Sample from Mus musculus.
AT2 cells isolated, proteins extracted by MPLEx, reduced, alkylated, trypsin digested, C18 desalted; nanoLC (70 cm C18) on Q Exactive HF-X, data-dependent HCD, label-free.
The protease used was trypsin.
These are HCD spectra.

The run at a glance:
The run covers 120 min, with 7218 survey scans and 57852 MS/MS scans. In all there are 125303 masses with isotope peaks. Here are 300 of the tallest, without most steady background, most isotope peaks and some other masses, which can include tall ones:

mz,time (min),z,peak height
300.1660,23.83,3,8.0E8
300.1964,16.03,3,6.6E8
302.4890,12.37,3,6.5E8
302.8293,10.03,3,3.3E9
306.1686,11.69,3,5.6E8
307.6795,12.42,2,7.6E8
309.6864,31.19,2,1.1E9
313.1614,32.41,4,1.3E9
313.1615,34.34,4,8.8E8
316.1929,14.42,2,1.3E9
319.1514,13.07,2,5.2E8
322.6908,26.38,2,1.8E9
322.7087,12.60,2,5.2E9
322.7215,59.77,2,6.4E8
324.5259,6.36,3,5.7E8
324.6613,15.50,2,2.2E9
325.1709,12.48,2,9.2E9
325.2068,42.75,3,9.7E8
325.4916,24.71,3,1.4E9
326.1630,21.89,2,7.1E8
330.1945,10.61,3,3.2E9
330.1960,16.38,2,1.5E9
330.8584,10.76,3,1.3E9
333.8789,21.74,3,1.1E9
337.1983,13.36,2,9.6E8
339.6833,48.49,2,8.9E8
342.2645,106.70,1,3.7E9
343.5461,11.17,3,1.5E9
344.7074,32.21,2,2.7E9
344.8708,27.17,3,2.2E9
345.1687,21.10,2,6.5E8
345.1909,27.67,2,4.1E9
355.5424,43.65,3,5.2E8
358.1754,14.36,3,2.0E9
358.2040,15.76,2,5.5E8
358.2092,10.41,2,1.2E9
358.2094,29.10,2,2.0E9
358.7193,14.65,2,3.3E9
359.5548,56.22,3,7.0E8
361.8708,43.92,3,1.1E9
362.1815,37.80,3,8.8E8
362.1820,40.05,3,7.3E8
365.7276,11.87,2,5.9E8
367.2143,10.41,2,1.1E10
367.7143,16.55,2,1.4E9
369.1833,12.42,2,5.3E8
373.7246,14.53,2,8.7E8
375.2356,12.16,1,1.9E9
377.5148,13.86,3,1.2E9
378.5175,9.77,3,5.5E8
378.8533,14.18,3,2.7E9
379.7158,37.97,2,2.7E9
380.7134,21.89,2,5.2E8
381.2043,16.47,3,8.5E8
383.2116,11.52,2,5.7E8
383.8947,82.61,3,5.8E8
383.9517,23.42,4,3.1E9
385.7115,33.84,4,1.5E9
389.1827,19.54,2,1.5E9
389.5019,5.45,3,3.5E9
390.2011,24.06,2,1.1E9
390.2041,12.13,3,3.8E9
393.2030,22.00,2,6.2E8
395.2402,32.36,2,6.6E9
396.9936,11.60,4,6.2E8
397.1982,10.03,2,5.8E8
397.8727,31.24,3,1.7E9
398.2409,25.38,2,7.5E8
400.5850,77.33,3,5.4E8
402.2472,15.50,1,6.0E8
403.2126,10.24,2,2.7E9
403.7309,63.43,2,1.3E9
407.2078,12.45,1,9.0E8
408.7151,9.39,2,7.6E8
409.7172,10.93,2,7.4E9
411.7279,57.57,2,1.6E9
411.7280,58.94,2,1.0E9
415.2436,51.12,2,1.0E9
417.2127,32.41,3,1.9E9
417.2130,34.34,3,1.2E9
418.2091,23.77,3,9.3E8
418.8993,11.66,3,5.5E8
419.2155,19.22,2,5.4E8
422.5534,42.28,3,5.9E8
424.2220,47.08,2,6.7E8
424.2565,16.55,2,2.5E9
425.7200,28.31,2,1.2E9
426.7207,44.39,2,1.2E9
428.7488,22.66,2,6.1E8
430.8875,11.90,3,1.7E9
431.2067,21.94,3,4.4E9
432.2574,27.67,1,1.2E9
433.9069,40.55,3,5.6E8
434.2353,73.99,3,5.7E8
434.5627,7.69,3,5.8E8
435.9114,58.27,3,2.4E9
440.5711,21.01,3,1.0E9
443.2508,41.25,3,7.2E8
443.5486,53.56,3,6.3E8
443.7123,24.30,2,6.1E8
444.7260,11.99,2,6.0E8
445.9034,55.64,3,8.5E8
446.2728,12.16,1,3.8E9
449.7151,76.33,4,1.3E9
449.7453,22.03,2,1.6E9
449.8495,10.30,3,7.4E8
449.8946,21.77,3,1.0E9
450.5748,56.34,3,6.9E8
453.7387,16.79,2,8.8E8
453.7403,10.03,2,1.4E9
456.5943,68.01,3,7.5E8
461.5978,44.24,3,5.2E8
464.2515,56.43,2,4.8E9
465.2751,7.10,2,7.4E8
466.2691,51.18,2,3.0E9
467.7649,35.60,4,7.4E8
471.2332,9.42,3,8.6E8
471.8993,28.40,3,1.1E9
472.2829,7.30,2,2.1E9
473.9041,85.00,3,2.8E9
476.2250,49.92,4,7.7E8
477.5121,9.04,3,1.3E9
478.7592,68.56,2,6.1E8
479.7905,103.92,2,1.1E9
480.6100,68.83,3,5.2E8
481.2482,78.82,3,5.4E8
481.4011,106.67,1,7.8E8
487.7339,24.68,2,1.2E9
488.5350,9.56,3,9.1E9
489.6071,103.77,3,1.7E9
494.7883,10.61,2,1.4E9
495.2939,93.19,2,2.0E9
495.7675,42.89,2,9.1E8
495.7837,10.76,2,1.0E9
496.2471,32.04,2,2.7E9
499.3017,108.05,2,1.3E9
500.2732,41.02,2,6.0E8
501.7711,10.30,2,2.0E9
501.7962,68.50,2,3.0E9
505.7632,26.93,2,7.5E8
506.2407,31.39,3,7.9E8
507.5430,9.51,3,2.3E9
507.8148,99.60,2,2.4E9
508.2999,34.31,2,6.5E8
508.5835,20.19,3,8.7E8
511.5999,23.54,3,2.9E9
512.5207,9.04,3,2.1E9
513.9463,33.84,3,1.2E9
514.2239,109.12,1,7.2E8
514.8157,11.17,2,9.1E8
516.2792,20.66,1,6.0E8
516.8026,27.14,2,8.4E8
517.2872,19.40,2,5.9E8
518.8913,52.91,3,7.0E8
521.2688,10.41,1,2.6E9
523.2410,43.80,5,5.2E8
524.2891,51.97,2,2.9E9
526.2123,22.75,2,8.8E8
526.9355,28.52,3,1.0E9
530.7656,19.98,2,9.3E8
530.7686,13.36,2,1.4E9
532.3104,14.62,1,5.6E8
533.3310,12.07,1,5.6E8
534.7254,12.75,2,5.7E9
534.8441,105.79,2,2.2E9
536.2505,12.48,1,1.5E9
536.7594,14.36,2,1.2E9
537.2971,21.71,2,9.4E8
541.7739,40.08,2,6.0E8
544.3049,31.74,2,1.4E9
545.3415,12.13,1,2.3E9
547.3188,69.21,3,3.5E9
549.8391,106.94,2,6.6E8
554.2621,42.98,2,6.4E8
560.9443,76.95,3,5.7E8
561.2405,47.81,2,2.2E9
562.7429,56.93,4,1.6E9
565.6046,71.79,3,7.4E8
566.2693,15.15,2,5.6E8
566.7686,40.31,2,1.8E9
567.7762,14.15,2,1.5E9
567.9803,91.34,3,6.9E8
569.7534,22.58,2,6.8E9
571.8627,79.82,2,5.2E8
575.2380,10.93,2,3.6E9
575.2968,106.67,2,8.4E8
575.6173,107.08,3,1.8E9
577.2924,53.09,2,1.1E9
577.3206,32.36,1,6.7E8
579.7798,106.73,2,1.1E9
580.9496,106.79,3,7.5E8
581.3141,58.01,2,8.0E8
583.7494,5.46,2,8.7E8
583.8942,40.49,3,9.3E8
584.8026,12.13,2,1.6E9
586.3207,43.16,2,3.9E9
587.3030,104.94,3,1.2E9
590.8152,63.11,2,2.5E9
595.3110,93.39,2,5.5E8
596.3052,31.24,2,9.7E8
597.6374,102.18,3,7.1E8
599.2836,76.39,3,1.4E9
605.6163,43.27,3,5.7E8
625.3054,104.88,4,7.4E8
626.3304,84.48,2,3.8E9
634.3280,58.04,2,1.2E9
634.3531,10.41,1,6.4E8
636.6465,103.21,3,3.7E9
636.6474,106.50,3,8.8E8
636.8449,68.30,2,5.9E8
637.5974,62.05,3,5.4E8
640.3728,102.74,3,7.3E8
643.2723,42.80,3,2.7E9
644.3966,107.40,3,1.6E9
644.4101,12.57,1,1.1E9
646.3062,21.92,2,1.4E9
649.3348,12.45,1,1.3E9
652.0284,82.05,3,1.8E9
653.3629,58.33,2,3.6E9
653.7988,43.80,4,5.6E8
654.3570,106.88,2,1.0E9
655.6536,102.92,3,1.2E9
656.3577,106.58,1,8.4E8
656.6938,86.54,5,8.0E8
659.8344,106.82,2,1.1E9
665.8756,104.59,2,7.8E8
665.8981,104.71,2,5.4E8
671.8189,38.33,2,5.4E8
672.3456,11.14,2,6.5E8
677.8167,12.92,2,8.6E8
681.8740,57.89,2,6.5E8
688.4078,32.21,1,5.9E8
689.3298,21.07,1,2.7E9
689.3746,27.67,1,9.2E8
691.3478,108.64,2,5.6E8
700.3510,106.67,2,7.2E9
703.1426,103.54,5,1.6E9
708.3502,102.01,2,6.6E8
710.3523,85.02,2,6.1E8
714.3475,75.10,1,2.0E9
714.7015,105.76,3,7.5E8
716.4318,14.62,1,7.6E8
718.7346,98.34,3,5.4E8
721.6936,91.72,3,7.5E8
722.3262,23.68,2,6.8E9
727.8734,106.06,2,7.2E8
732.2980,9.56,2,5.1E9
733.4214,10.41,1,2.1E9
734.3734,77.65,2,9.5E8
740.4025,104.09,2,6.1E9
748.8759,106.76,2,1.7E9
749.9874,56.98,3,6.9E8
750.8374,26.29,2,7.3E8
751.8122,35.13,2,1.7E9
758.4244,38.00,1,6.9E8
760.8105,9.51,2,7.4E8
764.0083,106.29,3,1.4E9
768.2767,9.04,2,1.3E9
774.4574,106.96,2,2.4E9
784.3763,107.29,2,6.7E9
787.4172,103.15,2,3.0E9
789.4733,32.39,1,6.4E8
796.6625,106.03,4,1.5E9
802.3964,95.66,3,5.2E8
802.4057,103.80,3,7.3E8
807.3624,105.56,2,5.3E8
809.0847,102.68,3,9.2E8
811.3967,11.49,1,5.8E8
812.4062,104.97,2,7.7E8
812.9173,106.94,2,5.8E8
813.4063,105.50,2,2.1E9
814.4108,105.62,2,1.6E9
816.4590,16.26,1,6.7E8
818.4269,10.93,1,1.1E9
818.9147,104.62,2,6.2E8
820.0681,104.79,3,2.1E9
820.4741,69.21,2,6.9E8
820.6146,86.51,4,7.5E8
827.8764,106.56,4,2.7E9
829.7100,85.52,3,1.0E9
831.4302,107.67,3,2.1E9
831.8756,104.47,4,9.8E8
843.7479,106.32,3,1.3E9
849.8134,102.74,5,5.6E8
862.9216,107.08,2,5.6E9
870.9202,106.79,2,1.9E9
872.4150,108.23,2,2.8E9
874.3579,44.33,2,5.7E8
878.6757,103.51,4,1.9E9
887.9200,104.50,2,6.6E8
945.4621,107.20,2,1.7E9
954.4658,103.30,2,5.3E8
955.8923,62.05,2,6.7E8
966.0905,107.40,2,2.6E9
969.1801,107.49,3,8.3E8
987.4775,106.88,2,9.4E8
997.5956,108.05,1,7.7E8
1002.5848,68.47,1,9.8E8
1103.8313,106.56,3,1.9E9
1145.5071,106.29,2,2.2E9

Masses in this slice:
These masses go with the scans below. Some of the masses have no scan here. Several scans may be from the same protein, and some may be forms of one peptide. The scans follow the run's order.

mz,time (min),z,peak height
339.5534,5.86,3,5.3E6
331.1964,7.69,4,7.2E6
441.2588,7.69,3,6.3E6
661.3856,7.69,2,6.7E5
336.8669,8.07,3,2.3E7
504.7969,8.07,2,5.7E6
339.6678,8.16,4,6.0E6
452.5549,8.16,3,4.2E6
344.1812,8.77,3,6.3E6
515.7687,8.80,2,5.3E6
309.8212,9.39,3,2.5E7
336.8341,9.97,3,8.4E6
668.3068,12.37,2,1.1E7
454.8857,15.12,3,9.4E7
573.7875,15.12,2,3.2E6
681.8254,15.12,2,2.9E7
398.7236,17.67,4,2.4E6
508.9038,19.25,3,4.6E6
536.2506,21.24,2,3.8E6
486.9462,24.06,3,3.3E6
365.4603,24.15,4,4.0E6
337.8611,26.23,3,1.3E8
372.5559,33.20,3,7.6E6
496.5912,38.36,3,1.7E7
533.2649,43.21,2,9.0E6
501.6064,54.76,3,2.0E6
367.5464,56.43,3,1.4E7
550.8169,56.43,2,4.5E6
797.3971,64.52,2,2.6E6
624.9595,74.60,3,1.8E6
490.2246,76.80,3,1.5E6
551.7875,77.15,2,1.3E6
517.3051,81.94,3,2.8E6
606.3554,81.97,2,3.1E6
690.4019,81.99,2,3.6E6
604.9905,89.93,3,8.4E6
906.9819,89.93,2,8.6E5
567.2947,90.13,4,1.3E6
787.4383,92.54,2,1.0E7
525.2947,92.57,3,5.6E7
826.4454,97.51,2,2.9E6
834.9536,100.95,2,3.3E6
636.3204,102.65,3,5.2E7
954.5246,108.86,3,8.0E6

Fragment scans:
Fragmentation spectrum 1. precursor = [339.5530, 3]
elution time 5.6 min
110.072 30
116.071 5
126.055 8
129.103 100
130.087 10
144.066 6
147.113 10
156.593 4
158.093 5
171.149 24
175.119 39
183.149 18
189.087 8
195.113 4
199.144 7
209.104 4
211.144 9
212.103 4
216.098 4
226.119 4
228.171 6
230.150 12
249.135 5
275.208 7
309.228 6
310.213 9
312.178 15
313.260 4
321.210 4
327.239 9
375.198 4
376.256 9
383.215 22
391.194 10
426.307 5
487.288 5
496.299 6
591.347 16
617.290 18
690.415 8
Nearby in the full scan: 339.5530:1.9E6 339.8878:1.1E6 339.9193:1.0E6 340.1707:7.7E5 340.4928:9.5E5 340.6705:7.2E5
Hits:
#1 KVVVSQTKK - 90%
Assignments: y1 (147.113) | y2 (275.208) | y3 (376.256) | y5 (591.347) | y6 (690.415) | b2 (228.171) | b3 (327.239) | b4 (426.307) | y1-H2O (129.103) | y1-NH3 (130.087) | y4-NH3 (487.288) | b2-NH3 (211.144) | b3-H2O (309.228) | b3-NH3 (310.213)

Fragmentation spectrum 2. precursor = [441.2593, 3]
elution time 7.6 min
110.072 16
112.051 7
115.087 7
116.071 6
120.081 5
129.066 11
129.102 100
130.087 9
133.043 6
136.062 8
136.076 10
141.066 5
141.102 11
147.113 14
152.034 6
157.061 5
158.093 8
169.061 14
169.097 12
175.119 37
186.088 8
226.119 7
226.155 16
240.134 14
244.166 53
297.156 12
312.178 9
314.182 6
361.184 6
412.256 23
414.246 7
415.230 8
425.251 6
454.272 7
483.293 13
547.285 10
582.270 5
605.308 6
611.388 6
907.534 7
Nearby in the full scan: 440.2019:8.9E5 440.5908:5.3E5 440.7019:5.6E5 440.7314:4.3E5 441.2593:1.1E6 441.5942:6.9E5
Hits:
#1 GQKTPAQKAPAPK - 99%
Assignments: y1 (147.113) | y2 (244.166) | y4 (412.256) | y5 (483.293) | y6 (611.388) | y9 (907.534) | y9++ (454.272) | b2 (186.088) | b3 (314.182) | b4 (415.230) | y1-H2O (129.102) | y1-NH3 (130.087) | y2-H2O (226.155) | b2-NH3 (169.061) | b3-NH3 (297.156) | a2 (158.093) | int. APA (240.134) | int. PAQK (425.251)

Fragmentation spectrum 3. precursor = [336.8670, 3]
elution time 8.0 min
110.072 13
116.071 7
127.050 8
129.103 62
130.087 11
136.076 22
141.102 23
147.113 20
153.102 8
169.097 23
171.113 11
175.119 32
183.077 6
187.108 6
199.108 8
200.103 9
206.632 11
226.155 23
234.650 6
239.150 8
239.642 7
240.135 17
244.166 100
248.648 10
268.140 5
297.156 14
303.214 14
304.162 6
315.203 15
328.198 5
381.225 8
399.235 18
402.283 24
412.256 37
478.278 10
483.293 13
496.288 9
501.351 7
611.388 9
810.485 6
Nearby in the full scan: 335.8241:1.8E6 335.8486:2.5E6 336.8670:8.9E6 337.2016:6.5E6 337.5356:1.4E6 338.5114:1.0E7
Relative to scan 2, the neutral mass is about 313.18 Da lighter. Shared peaks include that scan's y1, y2, y4, y5 and y6.
Hits:
#1 TPAQKAPAPK - 99%
Assignments: y1 (147.113) | y2 (244.166) | y3 (315.203) | y4 (412.256) | y4++ (206.632) | y5 (483.293) | y6 (611.388) | y8 (810.485) | b2 (199.108) | y1-H2O (129.103) | y1-NH3 (130.087) | y2-H2O (226.155) | a2 (171.113) | int. APA (240.135) | int. PAQ (297.156) | int. AQK (328.198) | int. AQKA (399.235) | int. PAQKA (496.288)

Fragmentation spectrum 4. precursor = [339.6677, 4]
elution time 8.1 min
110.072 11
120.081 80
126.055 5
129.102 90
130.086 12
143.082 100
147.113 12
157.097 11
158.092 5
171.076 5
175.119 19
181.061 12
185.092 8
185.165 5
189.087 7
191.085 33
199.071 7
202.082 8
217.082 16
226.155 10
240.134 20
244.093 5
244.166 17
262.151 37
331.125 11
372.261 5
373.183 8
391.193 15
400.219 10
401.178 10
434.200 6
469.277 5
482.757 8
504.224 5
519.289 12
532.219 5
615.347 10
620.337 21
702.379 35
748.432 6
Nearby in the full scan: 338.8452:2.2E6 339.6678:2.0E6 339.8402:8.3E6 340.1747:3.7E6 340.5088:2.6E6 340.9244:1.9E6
Hits:
#1 FDESEKTKESR - 99%
Assignments: y1 (175.119) | y2 (262.151) | y3 (391.193) | y4 (519.289) | y5 (620.337) | y6 (748.432) | y8++ (482.757) | y1-NH3 (158.092) | y3-H2O (373.183) | imm. F (120.081)

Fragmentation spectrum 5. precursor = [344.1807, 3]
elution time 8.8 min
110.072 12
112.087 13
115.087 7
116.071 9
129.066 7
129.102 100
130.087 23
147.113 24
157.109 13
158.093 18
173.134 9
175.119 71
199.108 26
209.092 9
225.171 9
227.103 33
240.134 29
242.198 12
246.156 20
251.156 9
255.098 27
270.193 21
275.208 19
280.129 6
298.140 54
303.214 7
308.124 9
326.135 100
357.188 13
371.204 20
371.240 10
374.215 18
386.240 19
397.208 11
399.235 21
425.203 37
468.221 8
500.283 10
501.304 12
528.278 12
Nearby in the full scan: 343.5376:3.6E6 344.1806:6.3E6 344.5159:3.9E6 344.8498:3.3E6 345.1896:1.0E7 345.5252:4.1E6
Hits:
#1 RLEEEQAR - 99%
Assignments: y1 (175.119) | y2 (246.156) | y3 (374.215) | b2 (270.193) | b3 (399.235) | b4 (528.278) | y1-H2O (157.109) | y1-NH3 (158.093) | y3-NH3 (357.188) | a2 (242.198) | a3 (371.240) | a4 (500.283) | imm. R-NH3 (112.087)

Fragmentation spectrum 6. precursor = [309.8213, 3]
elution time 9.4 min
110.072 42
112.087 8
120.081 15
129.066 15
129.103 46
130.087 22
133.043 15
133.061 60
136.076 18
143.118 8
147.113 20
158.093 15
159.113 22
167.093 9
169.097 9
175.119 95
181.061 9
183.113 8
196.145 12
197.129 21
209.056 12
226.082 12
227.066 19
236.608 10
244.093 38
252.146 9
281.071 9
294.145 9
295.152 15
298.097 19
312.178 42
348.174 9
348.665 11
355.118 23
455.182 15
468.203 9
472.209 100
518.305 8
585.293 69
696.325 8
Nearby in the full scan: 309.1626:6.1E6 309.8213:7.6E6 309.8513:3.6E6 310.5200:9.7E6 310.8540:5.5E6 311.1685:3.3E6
Hits:
#1 VDQIC(+57.02)HR - 95%
Assignments: y1 (175.119) | y2 (312.178) | y3 (472.209) | y3++ (236.608) | y4 (585.293) | y1-NH3 (158.093) | y2-NH3 (295.152) | y3-NH3 (455.182) | y5-NH3 (696.325) | y5-NH3++ (348.665) | int. DQ (244.093) | int. C(+57.02)H (298.097) | imm. H (110.072) | imm. R-NH3 (112.087) | imm. C(cam) (133.043)

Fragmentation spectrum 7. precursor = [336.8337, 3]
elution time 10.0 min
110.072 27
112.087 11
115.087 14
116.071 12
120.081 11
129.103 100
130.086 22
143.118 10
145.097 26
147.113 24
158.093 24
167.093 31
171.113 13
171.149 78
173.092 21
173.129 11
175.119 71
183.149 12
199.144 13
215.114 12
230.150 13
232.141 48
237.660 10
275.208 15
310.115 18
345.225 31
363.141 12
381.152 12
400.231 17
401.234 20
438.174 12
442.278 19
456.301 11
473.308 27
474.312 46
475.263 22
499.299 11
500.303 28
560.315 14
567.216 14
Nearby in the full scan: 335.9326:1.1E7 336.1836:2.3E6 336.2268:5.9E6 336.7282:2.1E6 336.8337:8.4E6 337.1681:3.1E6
Hits:
#1 (+57.02)-ADHGEPIGR - 40%
#2 ADH(+57.02)GEPIGR - 30%
Too few site-determining ions to place the modification firmly.
Assignments for the leading candidate: y1 (175.119) | y2 (232.141) | y3 (345.225) | y4 (442.278) | b3 (381.152) | b4 (438.174) | b5 (567.216) | y1-NH3 (158.093) | y2-NH3 (215.114) | b3-H2O (363.141) | int. DHG (310.115) | imm. H (110.072) | imm. R-NH3 (112.087)

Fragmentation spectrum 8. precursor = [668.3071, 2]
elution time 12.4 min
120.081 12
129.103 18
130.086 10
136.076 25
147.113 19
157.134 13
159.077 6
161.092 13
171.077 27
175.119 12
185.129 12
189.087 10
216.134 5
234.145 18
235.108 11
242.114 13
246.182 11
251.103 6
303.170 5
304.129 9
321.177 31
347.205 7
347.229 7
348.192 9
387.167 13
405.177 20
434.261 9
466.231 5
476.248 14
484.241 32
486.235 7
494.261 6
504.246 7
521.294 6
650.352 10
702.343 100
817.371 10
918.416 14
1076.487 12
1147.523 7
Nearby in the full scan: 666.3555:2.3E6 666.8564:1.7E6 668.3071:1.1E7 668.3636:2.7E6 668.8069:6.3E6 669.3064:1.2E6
Hits:
#1 TSAGTTDPEEATR - 99%
Assignments: y1 (175.119) | y3 (347.205) | y4 (476.248) | y6 (702.343) | y7 (817.371) | y8 (918.416) | y10 (1076.487) | y11 (1147.523) | b2 (189.087) | b2-H2O (171.077) | b3-H2O (242.114) | a2 (161.092) | int. SA (159.077)

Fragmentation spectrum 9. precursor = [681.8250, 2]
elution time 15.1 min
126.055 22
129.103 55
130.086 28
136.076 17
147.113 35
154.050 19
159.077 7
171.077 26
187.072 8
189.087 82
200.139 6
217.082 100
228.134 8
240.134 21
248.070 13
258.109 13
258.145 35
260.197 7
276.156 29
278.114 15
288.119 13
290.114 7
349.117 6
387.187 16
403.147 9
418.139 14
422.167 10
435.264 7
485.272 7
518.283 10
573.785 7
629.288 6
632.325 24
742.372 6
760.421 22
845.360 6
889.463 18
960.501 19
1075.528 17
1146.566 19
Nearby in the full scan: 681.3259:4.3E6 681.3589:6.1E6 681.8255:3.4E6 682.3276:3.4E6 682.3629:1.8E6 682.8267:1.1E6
Hits:
#1 SEADAEKNLEEK - 99%
Assignments: y1 (147.113) | y2 (276.156) | y4 (518.283) | y5 (632.325) | y6 (760.421) | y7 (889.463) | y8 (960.501) | y9 (1075.528) | y10 (1146.566) | y10++ (573.785) | b2 (217.082) | b3 (288.119) | b4 (403.147) | b8 (845.360) | y1-H2O (129.103) | y1-NH3 (130.086) | y2-H2O (258.145) | y3-H2O (387.187) | a2 (189.087) | int. AD-CO (159.077) | int. AD (187.072) | int. NL-CO (200.139) | int. NL (228.134) | int. ADA (258.109) | int. EKNL (485.272)

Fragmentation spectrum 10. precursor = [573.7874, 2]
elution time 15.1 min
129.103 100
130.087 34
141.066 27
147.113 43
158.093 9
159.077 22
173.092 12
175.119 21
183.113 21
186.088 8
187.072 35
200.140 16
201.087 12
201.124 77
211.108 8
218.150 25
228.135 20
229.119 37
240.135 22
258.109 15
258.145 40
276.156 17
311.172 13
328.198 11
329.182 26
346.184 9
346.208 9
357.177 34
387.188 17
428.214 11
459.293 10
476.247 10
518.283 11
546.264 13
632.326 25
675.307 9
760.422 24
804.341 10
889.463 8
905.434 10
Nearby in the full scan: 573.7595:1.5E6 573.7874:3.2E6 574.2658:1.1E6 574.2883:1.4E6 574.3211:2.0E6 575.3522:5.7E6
Relative to scan 9, this peptide measures about 216.08 Da lighter. The two peak together, so the shorter may have broken off the longer in the ion source. Recurring here: that scan's y1, y2, y4, y5, y6 and y7. Shifted by that mass: that scan's b4 to 187.072 (b2 here).
Hits:
#1 ADAEKNLEEK - 99%
Assignments: y1 (147.113) | y2 (276.156) | y4 (518.283) | y5 (632.326) | y6 (760.422) | y7 (889.463) | b2 (187.072) | b3 (258.109) | y1-H2O (129.103) | y1-NH3 (130.087) | y2-H2O (258.145) | y3-H2O (387.188) | a2 (159.077) | int. AEK-H2O (311.172) | int. AEK (329.182) | int. NLE (357.177)

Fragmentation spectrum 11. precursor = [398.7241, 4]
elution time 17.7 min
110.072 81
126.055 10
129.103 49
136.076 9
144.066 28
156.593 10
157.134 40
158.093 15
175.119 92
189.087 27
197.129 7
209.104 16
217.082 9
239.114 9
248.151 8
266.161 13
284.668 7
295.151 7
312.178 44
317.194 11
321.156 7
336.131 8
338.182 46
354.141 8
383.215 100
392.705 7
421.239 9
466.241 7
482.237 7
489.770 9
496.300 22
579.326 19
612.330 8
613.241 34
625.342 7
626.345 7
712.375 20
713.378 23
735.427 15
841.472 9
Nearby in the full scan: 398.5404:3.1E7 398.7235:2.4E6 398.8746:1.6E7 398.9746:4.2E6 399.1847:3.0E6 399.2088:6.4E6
Hits:
#1 QNGIQTSKPALHAAR - 60%
Assignments: y1 (175.119) | y3 (317.194) | y7 (735.427) | y1-NH3 (158.093) | imm. H (110.072)
Likely co-fragmented peptide: DTHKSEIAHR [z=3] - b2 (217.082) | y2 (312.178) | b3 (354.141) | y3 (383.215) | b4 (482.237) | y4 (496.300) | y5 (625.342) | y6 (712.375)

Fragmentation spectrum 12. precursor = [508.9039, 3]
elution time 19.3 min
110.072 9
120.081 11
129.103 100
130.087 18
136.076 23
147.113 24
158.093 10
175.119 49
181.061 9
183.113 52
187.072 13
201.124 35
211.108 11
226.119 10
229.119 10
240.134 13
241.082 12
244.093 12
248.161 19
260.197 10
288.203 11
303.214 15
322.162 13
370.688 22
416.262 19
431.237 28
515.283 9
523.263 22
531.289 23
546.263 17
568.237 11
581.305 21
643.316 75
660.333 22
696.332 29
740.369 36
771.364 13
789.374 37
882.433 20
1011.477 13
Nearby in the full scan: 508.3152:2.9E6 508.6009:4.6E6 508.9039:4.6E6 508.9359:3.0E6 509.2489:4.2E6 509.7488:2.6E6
Hits:
#1 NGGGEVESVDYDRK - 90%
Assignments: y1 (147.113) | y2 (303.214) | y4 (581.305) | y5 (696.332) | y7 (882.433) | y8 (1011.477) | y1-H2O (129.103) | y1-NH3 (130.087) | imm. Y (136.076)

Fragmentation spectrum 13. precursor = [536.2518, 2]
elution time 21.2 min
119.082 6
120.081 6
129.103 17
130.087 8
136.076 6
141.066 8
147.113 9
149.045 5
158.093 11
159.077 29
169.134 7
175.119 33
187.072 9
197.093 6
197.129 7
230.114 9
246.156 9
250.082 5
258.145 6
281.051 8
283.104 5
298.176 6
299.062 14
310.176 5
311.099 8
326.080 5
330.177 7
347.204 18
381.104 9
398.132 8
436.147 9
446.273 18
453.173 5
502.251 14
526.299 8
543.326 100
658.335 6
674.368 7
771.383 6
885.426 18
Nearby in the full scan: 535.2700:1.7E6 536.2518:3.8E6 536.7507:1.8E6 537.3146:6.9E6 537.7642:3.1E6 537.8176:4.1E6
Hits:
#1 DANN(-17.03)MPVTAR - 70%
Assignments: y1 (175.119) | y2 (246.156) | y3 (347.204) | y4 (446.273) | y5 (543.326) | y6 (674.368) | y7 (771.383) | y8 (885.426) | b2 (187.072) | b4 (398.132) | y1-NH3 (158.093) | y3-NH3 (330.177) | y5-NH3 (526.299) | b3-H2O (283.104) | b4-NH3 (381.104) | a2 (159.077) | int. PV-CO (169.134) | int. PV (197.129) | int. PVT (298.176)

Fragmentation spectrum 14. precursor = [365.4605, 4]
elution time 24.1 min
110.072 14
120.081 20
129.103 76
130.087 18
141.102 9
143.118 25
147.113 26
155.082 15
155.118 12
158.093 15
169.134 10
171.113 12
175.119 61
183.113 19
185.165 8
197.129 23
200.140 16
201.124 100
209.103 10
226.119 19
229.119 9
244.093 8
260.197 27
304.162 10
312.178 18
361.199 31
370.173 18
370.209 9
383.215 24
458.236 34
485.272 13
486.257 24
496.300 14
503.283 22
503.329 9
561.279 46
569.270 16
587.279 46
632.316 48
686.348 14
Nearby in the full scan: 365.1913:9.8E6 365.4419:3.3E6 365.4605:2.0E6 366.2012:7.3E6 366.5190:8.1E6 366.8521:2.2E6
Hits:
#1 ELNKPVQGPLAHR - 90%
Assignments: y1 (175.119) | y2 (312.178) | y3 (383.215) | y4 (496.300) | b4 (485.272) | y1-NH3 (158.093) | imm. H (110.072)

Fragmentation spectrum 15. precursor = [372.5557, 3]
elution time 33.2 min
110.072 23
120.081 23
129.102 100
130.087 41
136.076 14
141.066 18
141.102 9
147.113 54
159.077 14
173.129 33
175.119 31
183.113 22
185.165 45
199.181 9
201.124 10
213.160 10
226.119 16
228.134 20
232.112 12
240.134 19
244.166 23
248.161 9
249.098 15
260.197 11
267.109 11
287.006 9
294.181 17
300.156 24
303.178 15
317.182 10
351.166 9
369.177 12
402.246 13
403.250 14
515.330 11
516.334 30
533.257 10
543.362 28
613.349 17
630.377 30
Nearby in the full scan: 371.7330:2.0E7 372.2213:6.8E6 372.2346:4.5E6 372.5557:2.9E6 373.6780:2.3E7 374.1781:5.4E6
Hits:
#1 KSTIGNQVIR - 90%
Assignments: y1 (175.119) | y4 (515.330) | b3 (317.182) | b3-NH3 (300.156)

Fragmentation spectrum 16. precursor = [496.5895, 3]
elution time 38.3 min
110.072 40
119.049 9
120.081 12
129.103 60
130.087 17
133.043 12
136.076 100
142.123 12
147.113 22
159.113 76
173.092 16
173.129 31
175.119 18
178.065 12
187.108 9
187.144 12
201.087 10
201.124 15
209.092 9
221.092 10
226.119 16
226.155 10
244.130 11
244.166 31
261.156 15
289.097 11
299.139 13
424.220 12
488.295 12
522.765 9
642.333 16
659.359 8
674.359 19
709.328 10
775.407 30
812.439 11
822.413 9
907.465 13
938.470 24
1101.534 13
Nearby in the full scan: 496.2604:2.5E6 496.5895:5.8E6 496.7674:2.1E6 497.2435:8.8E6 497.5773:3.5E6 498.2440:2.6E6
Hits:
#1 SVSLYYTGEKGQR - 99%
Assignments: y1 (175.119) | y4 (488.295) | y6 (674.359) | y7 (775.407) | y8 (938.470) | y9 (1101.534) | b2 (187.108) | a2 (159.113) | imm. Y (136.076)

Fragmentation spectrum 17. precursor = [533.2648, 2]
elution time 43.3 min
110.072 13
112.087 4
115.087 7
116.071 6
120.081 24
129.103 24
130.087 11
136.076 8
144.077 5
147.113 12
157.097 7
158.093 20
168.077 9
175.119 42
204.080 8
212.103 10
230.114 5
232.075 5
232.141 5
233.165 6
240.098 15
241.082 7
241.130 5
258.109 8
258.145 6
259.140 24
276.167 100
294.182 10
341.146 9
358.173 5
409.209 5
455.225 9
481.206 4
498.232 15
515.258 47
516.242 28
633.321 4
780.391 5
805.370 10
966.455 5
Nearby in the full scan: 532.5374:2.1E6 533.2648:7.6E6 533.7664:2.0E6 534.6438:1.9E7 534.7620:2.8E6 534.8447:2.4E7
Hits:
#1 VGEGGSGIDFK - 99%
Assignments: y1 (147.113) | y2 (294.182) | y3 (409.209) | y8 (780.391) | y10 (966.455) | b2 (157.097) | y1-NH3 (130.087) | a2 (129.103) | a3 (258.145) | imm. F (120.081)

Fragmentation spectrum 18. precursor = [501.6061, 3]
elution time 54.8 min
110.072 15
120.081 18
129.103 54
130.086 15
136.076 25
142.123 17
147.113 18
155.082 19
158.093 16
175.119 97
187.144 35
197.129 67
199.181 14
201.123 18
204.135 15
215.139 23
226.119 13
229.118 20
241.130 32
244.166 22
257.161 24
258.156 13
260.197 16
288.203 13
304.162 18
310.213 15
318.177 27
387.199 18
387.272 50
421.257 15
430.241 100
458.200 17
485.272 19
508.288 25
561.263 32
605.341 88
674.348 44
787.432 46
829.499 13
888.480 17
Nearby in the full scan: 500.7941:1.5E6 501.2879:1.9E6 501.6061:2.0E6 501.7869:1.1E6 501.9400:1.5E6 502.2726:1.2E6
Hits: unassigned

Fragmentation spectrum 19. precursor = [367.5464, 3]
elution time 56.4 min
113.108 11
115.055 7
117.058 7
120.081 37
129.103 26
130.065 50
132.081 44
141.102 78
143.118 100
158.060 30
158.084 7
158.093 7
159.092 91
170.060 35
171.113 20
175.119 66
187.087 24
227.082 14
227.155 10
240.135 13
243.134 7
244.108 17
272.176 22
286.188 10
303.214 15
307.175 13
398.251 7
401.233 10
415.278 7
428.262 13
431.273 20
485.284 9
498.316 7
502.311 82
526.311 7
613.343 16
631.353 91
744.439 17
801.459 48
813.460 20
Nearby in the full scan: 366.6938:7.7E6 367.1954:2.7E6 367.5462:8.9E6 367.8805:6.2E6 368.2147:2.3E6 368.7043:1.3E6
Hits:
#1 LWGLEAQKR - 99%
Assignments: y1 (175.119) | y2 (303.214) | y3 (431.273) | y4 (502.311) | y5 (631.353) | y6 (744.439) | y7 (801.459) | y7++ (401.233) | y1-NH3 (158.093) | y2-NH3 (286.188) | y4-NH3 (485.284) | y5-H2O (613.343) | y5-H2O++ (307.175) | a2 (272.176) | int. GL-CO (143.118) | int. GL (171.113) | int. LE (243.134) | int. WG (244.108) | imm. W (159.092)

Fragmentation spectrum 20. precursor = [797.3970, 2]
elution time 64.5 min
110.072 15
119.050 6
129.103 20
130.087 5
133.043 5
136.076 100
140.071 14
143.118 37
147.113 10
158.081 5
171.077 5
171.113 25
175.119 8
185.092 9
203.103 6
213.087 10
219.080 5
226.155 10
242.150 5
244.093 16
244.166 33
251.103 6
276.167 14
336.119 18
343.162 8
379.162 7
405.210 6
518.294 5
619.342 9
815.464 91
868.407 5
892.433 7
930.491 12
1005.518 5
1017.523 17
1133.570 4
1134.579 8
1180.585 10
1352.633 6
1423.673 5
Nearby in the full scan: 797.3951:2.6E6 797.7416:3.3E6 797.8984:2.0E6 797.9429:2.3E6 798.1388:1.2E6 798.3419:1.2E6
Hits:
#1 AVAGDYSDPVTLETR - 99%
Assignments: y1 (175.119) | y2 (276.167) | y3 (405.210) | y4 (518.294) | y5 (619.342) | y7 (815.464) | y8 (930.491) | y9 (1017.523) | y10 (1180.585) | y12 (1352.633) | y13 (1423.673) | b2 (171.113) | b3 (242.150) | a2 (143.118) | int. DP-CO (185.092) | int. DP (213.087) | int. AGD (244.093) | int. YS (251.103) | int. GDY (336.119) | int. VAGD (343.162) | imm. Y (136.076)

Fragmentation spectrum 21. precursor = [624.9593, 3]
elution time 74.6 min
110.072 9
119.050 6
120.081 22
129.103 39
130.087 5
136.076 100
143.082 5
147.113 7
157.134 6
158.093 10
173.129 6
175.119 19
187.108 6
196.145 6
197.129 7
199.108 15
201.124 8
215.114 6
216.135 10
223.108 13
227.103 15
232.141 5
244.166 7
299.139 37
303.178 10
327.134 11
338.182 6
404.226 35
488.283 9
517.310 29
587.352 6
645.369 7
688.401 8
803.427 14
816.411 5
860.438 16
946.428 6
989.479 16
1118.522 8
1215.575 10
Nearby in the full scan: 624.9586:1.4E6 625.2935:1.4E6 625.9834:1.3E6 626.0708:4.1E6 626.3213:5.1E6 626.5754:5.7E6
Hits:
#1 YYLSMPEEGGATHVYR - 99%
Assignments: y1 (175.119) | y2 (338.182) | y8 (860.438) | y9 (989.479) | y10 (1118.522) | y11 (1215.575) | b2 (327.134) | y1-NH3 (158.093) | a2 (299.139) | int. LS-CO (173.129) | int. PE-CO (199.108) | int. LS (201.124) | int. PE (227.103) | imm. H (110.072) | imm. Y (136.076)

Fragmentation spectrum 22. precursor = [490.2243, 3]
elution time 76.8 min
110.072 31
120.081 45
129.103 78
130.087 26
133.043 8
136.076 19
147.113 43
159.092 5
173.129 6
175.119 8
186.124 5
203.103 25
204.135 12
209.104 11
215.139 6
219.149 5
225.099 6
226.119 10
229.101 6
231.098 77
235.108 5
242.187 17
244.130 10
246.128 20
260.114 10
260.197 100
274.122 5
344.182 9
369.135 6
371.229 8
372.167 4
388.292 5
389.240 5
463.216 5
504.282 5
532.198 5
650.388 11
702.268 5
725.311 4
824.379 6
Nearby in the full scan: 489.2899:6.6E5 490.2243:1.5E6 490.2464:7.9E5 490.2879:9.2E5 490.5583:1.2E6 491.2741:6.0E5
Hits:
#1 C(+57.02)LFSHVDFSGDGK - 99%
Assignments: y1 (147.113) | y2 (204.135) | y5 (463.216) | y7 (725.311) | y8 (824.379) | b2 (274.122) | y1-H2O (129.103) | y1-NH3 (130.087) | y2-H2O (186.124) | a1 (133.043) | a2 (246.128) | int. FSH (372.167) | imm. H (110.072) | imm. F (120.081)

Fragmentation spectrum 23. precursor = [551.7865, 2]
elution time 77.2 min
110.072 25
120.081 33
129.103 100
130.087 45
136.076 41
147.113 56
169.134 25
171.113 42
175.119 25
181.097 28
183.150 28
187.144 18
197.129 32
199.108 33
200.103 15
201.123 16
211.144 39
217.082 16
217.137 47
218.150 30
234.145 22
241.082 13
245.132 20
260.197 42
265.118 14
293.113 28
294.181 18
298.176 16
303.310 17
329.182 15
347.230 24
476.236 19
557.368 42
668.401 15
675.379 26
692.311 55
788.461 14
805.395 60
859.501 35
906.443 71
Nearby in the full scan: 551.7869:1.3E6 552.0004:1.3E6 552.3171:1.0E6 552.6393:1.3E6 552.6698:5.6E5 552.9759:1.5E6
Hits:
#1 VPTLSEEEAK - 99%
Assignments: y1 (147.113) | y2 (218.150) | y4 (476.236) | y6 (692.311) | y7 (805.395) | y8 (906.443) | b2 (197.129) | b3 (298.176) | y1-H2O (129.103) | y1-NH3 (130.087) | y2-NH3 (201.123) | y3-H2O (329.182) | a2 (169.134)

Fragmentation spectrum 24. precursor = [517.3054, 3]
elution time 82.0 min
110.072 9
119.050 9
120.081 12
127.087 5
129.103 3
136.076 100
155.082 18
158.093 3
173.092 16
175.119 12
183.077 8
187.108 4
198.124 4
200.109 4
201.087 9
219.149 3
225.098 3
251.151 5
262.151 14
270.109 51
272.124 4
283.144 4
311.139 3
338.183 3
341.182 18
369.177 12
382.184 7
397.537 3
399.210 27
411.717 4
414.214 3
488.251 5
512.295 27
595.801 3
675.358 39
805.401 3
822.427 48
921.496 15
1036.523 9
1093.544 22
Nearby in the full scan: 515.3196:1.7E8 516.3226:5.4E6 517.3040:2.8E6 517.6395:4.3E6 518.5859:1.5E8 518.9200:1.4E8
Hits:
#1 LAPPLVIK(+57.02)EDEIR - 20%
#2 (+57.02)-LAPPLVIKEDEIR - 10%
Too few site-determining ions to place the modification firmly.
Assignments for the leading candidate: y1 (175.119) | y1-NH3 (158.093)

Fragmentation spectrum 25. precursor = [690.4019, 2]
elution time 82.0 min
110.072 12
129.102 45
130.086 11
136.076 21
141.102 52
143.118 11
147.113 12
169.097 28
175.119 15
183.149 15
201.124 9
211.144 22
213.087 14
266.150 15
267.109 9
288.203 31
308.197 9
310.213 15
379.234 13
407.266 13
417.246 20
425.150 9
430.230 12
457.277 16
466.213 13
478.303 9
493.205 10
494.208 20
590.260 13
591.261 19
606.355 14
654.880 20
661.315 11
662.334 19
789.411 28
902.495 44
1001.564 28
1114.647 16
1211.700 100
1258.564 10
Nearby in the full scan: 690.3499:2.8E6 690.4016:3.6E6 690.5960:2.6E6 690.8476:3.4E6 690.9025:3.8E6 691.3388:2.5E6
Hits:
#1 APPLVIKEDEIR - 99%
Assignments: y1 (175.119) | y2 (288.203) | y3 (417.246) | y5 (661.315) | y6 (789.411) | y7 (902.495) | y8 (1001.564) | y9 (1114.647) | y10 (1211.700) | y10++ (606.355) | y11++ (654.880) | b2 (169.097) | b3 (266.150) | b4 (379.234) | b5 (478.303) | a2 (141.102) | int. PL-CO (183.149) | int. PL (211.144) | int. PPL (308.197) | int. PLV (310.213) | int. PPLV (407.266)

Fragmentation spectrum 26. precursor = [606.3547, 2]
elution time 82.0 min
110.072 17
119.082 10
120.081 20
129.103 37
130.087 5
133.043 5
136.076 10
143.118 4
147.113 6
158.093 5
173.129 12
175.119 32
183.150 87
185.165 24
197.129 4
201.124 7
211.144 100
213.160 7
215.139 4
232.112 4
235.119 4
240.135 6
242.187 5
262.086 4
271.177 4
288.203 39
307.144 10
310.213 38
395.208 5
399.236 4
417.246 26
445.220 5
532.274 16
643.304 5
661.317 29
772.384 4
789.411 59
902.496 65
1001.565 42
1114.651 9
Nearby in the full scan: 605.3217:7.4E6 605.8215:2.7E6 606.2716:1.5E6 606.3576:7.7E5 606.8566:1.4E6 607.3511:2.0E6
Relative to scan 25, the neutral mass is about 168.09 Da lighter. The peaks in common include that scan's y1, y2, y3, y5, y6, y7, y8 and y9. Shifted by that mass: scan 25's b4 to 211.144 (b2 here), b5 to 310.213 (b3 here).
Hits:
#1 PLVIKEDEIR - 99%
Assignments: y1 (175.119) | y2 (288.203) | y3 (417.246) | y4 (532.274) | y5 (661.317) | y6 (789.411) | y6++ (395.208) | y7 (902.496) | y8 (1001.565) | y9 (1114.651) | b2 (211.144) | b3 (310.213) | y1-NH3 (158.093) | y2-NH3 (271.177) | y3-H2O (399.236) | y5-H2O (643.304) | y6-NH3 (772.384) | a2 (183.150) | int. LV-CO (185.165) | int. LV (213.160) | int. IK (242.187)

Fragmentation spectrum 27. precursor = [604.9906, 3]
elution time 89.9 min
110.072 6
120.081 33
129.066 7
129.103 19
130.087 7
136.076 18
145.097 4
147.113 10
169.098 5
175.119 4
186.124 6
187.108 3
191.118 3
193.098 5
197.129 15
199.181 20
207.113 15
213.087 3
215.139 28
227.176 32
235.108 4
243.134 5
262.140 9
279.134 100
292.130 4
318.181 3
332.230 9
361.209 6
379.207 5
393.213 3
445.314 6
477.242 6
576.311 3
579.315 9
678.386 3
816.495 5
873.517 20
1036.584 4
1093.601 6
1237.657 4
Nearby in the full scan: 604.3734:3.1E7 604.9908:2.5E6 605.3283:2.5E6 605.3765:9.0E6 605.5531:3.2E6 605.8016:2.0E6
Hits:
#1 EIVSFGSGYGGNSLLGKK - 99%
Assignments: y1 (147.113) | y3 (332.230) | y4 (445.314) | y8 (816.495) | y9 (873.517) | y10 (1036.584) | y11 (1093.601) | y13 (1237.657) | b2 (243.134) | y1-H2O (129.103) | y1-NH3 (130.087) | a2 (215.139) | int. SFG (292.130) | imm. F (120.081) | imm. Y (136.076)

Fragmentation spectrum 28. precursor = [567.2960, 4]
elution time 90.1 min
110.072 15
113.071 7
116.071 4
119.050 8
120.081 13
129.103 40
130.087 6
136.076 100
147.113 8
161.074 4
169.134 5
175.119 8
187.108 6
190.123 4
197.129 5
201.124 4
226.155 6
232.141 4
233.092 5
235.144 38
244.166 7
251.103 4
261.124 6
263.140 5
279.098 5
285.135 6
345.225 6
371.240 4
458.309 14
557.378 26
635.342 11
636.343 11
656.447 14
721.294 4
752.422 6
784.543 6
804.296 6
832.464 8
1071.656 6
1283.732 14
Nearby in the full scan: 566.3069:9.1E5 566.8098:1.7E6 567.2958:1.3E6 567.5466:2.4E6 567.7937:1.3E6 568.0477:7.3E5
Hits:
#1 YVYDSAFHPDTGEKVVLIGR - 99%
Assignments: y1 (175.119) | y2 (232.141) | y3 (345.225) | y4 (458.309) | y5 (557.378) | y6 (656.447) | y7 (784.543) | y10 (1071.656) | y12 (1283.732) | b2 (263.140) | a2 (235.144) | int. YD-CO (251.103) | int. YD (279.098) | int. FH (285.135) | imm. H (110.072) | imm. F (120.081) | imm. Y (136.076)

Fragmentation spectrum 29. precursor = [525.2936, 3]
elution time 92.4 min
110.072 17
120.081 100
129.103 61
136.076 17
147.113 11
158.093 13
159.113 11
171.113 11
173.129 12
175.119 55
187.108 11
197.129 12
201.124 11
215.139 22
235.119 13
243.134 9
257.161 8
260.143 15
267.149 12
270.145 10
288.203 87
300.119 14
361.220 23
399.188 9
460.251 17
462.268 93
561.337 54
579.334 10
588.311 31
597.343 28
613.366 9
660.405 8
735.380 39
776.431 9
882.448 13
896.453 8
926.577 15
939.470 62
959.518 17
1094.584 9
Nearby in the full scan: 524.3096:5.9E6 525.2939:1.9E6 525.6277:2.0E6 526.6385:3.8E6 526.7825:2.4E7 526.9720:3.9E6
Hits:
#1 ELMKLPSDVVTSVR - 99%
Assignments: y1 (175.119) | y3 (361.220) | y4 (462.268) | y5 (561.337) | y6 (660.405) | y9 (959.518) | b2 (243.134) | y1-NH3 (158.093) | y2-NH3 (257.161) | b5-H2O (597.343) | b8-H2O (896.453) | b10-H2O (1094.584) | a2 (215.139) | int. PSD (300.119) | int. PSDV (399.188)

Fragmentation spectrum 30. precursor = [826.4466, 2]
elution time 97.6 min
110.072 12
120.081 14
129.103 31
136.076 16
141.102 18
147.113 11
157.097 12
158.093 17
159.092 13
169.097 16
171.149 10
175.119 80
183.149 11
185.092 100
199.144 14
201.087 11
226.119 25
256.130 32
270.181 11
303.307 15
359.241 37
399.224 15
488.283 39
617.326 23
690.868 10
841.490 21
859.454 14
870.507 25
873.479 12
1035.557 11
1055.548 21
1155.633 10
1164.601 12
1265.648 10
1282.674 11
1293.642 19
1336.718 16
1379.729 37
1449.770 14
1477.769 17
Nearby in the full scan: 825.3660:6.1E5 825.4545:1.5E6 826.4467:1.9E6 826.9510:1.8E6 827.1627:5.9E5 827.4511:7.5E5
Hits:
#1 (+42.01)-AAAPAGVGRLEEEALR - 90%
Assignments: y1 (175.119) | y3 (359.241) | y4 (488.283) | y5 (617.326) | y7 (859.454) | b2 (185.092) | b3 (256.130) | b11 (1035.557) | b12 (1164.601) | b13 (1293.642) | b15 (1477.769) | y1-NH3 (158.093) | y9-NH3 (1055.548) | y12-NH3 (1282.674) | y13-NH3 (1379.729) | a2 (157.097) | a13 (1265.648) | a15 (1449.770) | int. AP-CO (141.102) | int. AP (169.097) | int. EA (201.087) | int. PAG (226.119)

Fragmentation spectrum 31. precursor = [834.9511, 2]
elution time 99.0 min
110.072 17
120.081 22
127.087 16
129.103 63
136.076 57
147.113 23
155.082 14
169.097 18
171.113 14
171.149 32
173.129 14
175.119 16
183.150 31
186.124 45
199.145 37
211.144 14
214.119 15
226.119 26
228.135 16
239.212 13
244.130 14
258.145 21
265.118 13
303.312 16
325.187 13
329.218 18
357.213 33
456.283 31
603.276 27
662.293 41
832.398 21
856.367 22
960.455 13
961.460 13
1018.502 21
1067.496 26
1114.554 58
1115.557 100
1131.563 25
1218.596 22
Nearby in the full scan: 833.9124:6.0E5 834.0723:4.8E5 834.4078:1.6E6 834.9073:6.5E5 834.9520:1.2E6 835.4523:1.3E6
Hits:
#1 LGAPLSGLQGLPEC(+57.02)TR - 70%
#2 VVVSGLPPSGSWQDLK - 10%
Another sequence also explains some of the peaks.
Assignments for the leading candidate: y1 (175.119) | y5 (662.293) | y7 (832.398) | y8 (960.455) | b2 (171.113) | y8 isotope (961.460)

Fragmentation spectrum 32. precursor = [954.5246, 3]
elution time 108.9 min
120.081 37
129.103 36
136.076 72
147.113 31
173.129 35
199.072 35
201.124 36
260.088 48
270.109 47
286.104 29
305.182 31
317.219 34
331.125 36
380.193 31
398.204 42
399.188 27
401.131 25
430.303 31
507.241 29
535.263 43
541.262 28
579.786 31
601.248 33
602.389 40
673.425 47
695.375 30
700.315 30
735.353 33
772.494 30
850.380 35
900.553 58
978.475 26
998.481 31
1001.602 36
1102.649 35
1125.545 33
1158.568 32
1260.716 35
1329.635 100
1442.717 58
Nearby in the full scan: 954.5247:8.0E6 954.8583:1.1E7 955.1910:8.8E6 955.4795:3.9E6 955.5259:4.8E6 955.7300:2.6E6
Hits:
#1 SGDAPITVQQLGTAYVSATTGAVATALGLK - 90%
Assignments: y1 (147.113) | y3 (317.219) | y4 (430.303) | y6 (602.389) | y7 (673.425) | y8 (772.494) | y10 (900.553) | y11 (1001.602) | y12 (1102.649) | y14 (1260.716) | b3 (260.088) | b4 (331.125) | b6 (541.262) | y1-H2O (129.103) | imm. Y (136.076)
Likely co-fragmented peptide: TGPAATTLSDTAAAESLVDSSEVTVIGFFKDVESDSAK [z=4] - y3 (305.182) | b5 (398.204) | y5 (507.241) | y7 (735.353) | y8 (850.380) | y9 (978.475) | y10 (1125.545) | b13 (1158.568) | y12 (1329.635) | y13 (1442.717)

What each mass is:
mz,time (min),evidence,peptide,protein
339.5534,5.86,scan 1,KVVVSQTKK,Ncl
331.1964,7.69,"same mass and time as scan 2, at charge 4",GQKTPAQKAPAPK,Rpl14
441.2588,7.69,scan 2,GQKTPAQKAPAPK,Rpl14
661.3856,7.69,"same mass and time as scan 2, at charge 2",GQKTPAQKAPAPK,Rpl14
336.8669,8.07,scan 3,TPAQKAPAPK,Rpl14
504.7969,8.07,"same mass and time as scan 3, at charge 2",TPAQKAPAPK,Rpl14
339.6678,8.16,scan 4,FDESEKTKESR,Hsp90b1
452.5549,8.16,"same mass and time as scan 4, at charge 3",FDESEKTKESR,Hsp90b1
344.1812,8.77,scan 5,RLEEEQAR,Map7
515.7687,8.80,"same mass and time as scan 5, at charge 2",RLEEEQAR,Map7
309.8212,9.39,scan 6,VDQIC(+57.02)HR,Sae1
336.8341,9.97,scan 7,(+57.02)-ADHGEPIGR (only a guess),"Hsp90ab1, if the peptide is right"
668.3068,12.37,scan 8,TSAGTTDPEEATR,Map7
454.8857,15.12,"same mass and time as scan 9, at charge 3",SEADAEKNLEEK,Ncl
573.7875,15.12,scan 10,ADAEKNLEEK,Ncl
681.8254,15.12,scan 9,SEADAEKNLEEK,Ncl
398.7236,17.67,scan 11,QNGIQTSKPALHAAR (uncertain),"Stx5, if the peptide is right"
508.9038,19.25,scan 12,NGGGEVESVDYDRK,Nmi
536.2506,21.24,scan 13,DANN(-17.03)MPVTAR (uncertain),"a variant or close relative of Prdx6, if the peptide is right"
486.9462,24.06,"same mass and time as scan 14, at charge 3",ELNKPVQGPLAHR,Vwa5a
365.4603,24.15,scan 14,ELNKPVQGPLAHR,Vwa5a
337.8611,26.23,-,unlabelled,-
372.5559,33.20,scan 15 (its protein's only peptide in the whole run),KSTIGNQVIR,Dnm3 (rests on one peptide)
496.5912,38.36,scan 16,SVSLYYTGEKGQR,Ncl
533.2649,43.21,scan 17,VGEGGSGIDFK,Huwe1
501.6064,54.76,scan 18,unlabelled,-
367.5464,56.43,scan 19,LWGLEAQKR,Sae1
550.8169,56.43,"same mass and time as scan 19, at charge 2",LWGLEAQKR,Sae1
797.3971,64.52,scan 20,AVAGDYSDPVTLETR,Fsd1l
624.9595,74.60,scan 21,YYLSMPEEGGATHVYR,Akip1
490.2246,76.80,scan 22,C(+57.02)LFSHVDFSGDGK,Cnot1
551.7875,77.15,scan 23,VPTLSEEEAK,Prdx6
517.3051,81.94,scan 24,LAPPLVIK(+57.02)EDEIR (only a guess),"Oat, if the peptide is right"
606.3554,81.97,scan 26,PLVIKEDEIR,Oat
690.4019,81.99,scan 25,APPLVIKEDEIR,Oat
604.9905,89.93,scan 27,EIVSFGSGYGGNSLLGKK,Pck2
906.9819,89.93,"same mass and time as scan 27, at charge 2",EIVSFGSGYGGNSLLGKK,Pck2
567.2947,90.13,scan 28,YVYDSAFHPDTGEKVVLIGR,Sfxn3
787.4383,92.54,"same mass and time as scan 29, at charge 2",ELMKLPSDVVTSVR,Oat
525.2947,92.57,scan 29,ELMKLPSDVVTSVR,Oat
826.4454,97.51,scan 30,(+42.01)-AAAPAGVGRLEEEALR,Ccdc12
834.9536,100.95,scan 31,LGAPLSGLQGLPEC(+57.02)TR (uncertain),"Pdlim4, if the peptide is right"
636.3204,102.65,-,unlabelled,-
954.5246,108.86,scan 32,SGDAPITVQQLGTAYVSATTGAVATALGLK,Sfxn3

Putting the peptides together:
- Scans 1, 9, 10 and 16: 4 peptides of Nucleolin (Ncl, P09405). These scans cover residues 63-71, 440-451 and 460-472 of its 707 residues.
- Scans 2 and 3: 2 peptides of Large ribosomal subunit protein eL14 (Rpl14, Q9CR57). These scans cover residues 199-211 of its 217 residues.
- Scans 5 and 8: 2 peptides of Ensconsin (Map7, O88735). These scans cover residues 452-464 and 515-522 of its 730 residues.
- Scans 6 and 19: 2 peptides of SUMO-activating enzyme subunit 1 (Sae1, Q9R1T2). These scans cover residues 29-37 and 146-152 of its 350 residues.
- Scans 25, 26 and 29: 3 peptides of Ornithine aminotransferase, mitochondrial (Oat, P29758). These scans cover residues 359-372 and 415-426 of its 439 residues. Scan 24 may belong here too.
- Scans 28 and 32: 2 peptides of Sideroflexin-3 (Sfxn3, Q91V61). These scans cover residues 72-91 and 136-165 of its 321 residues.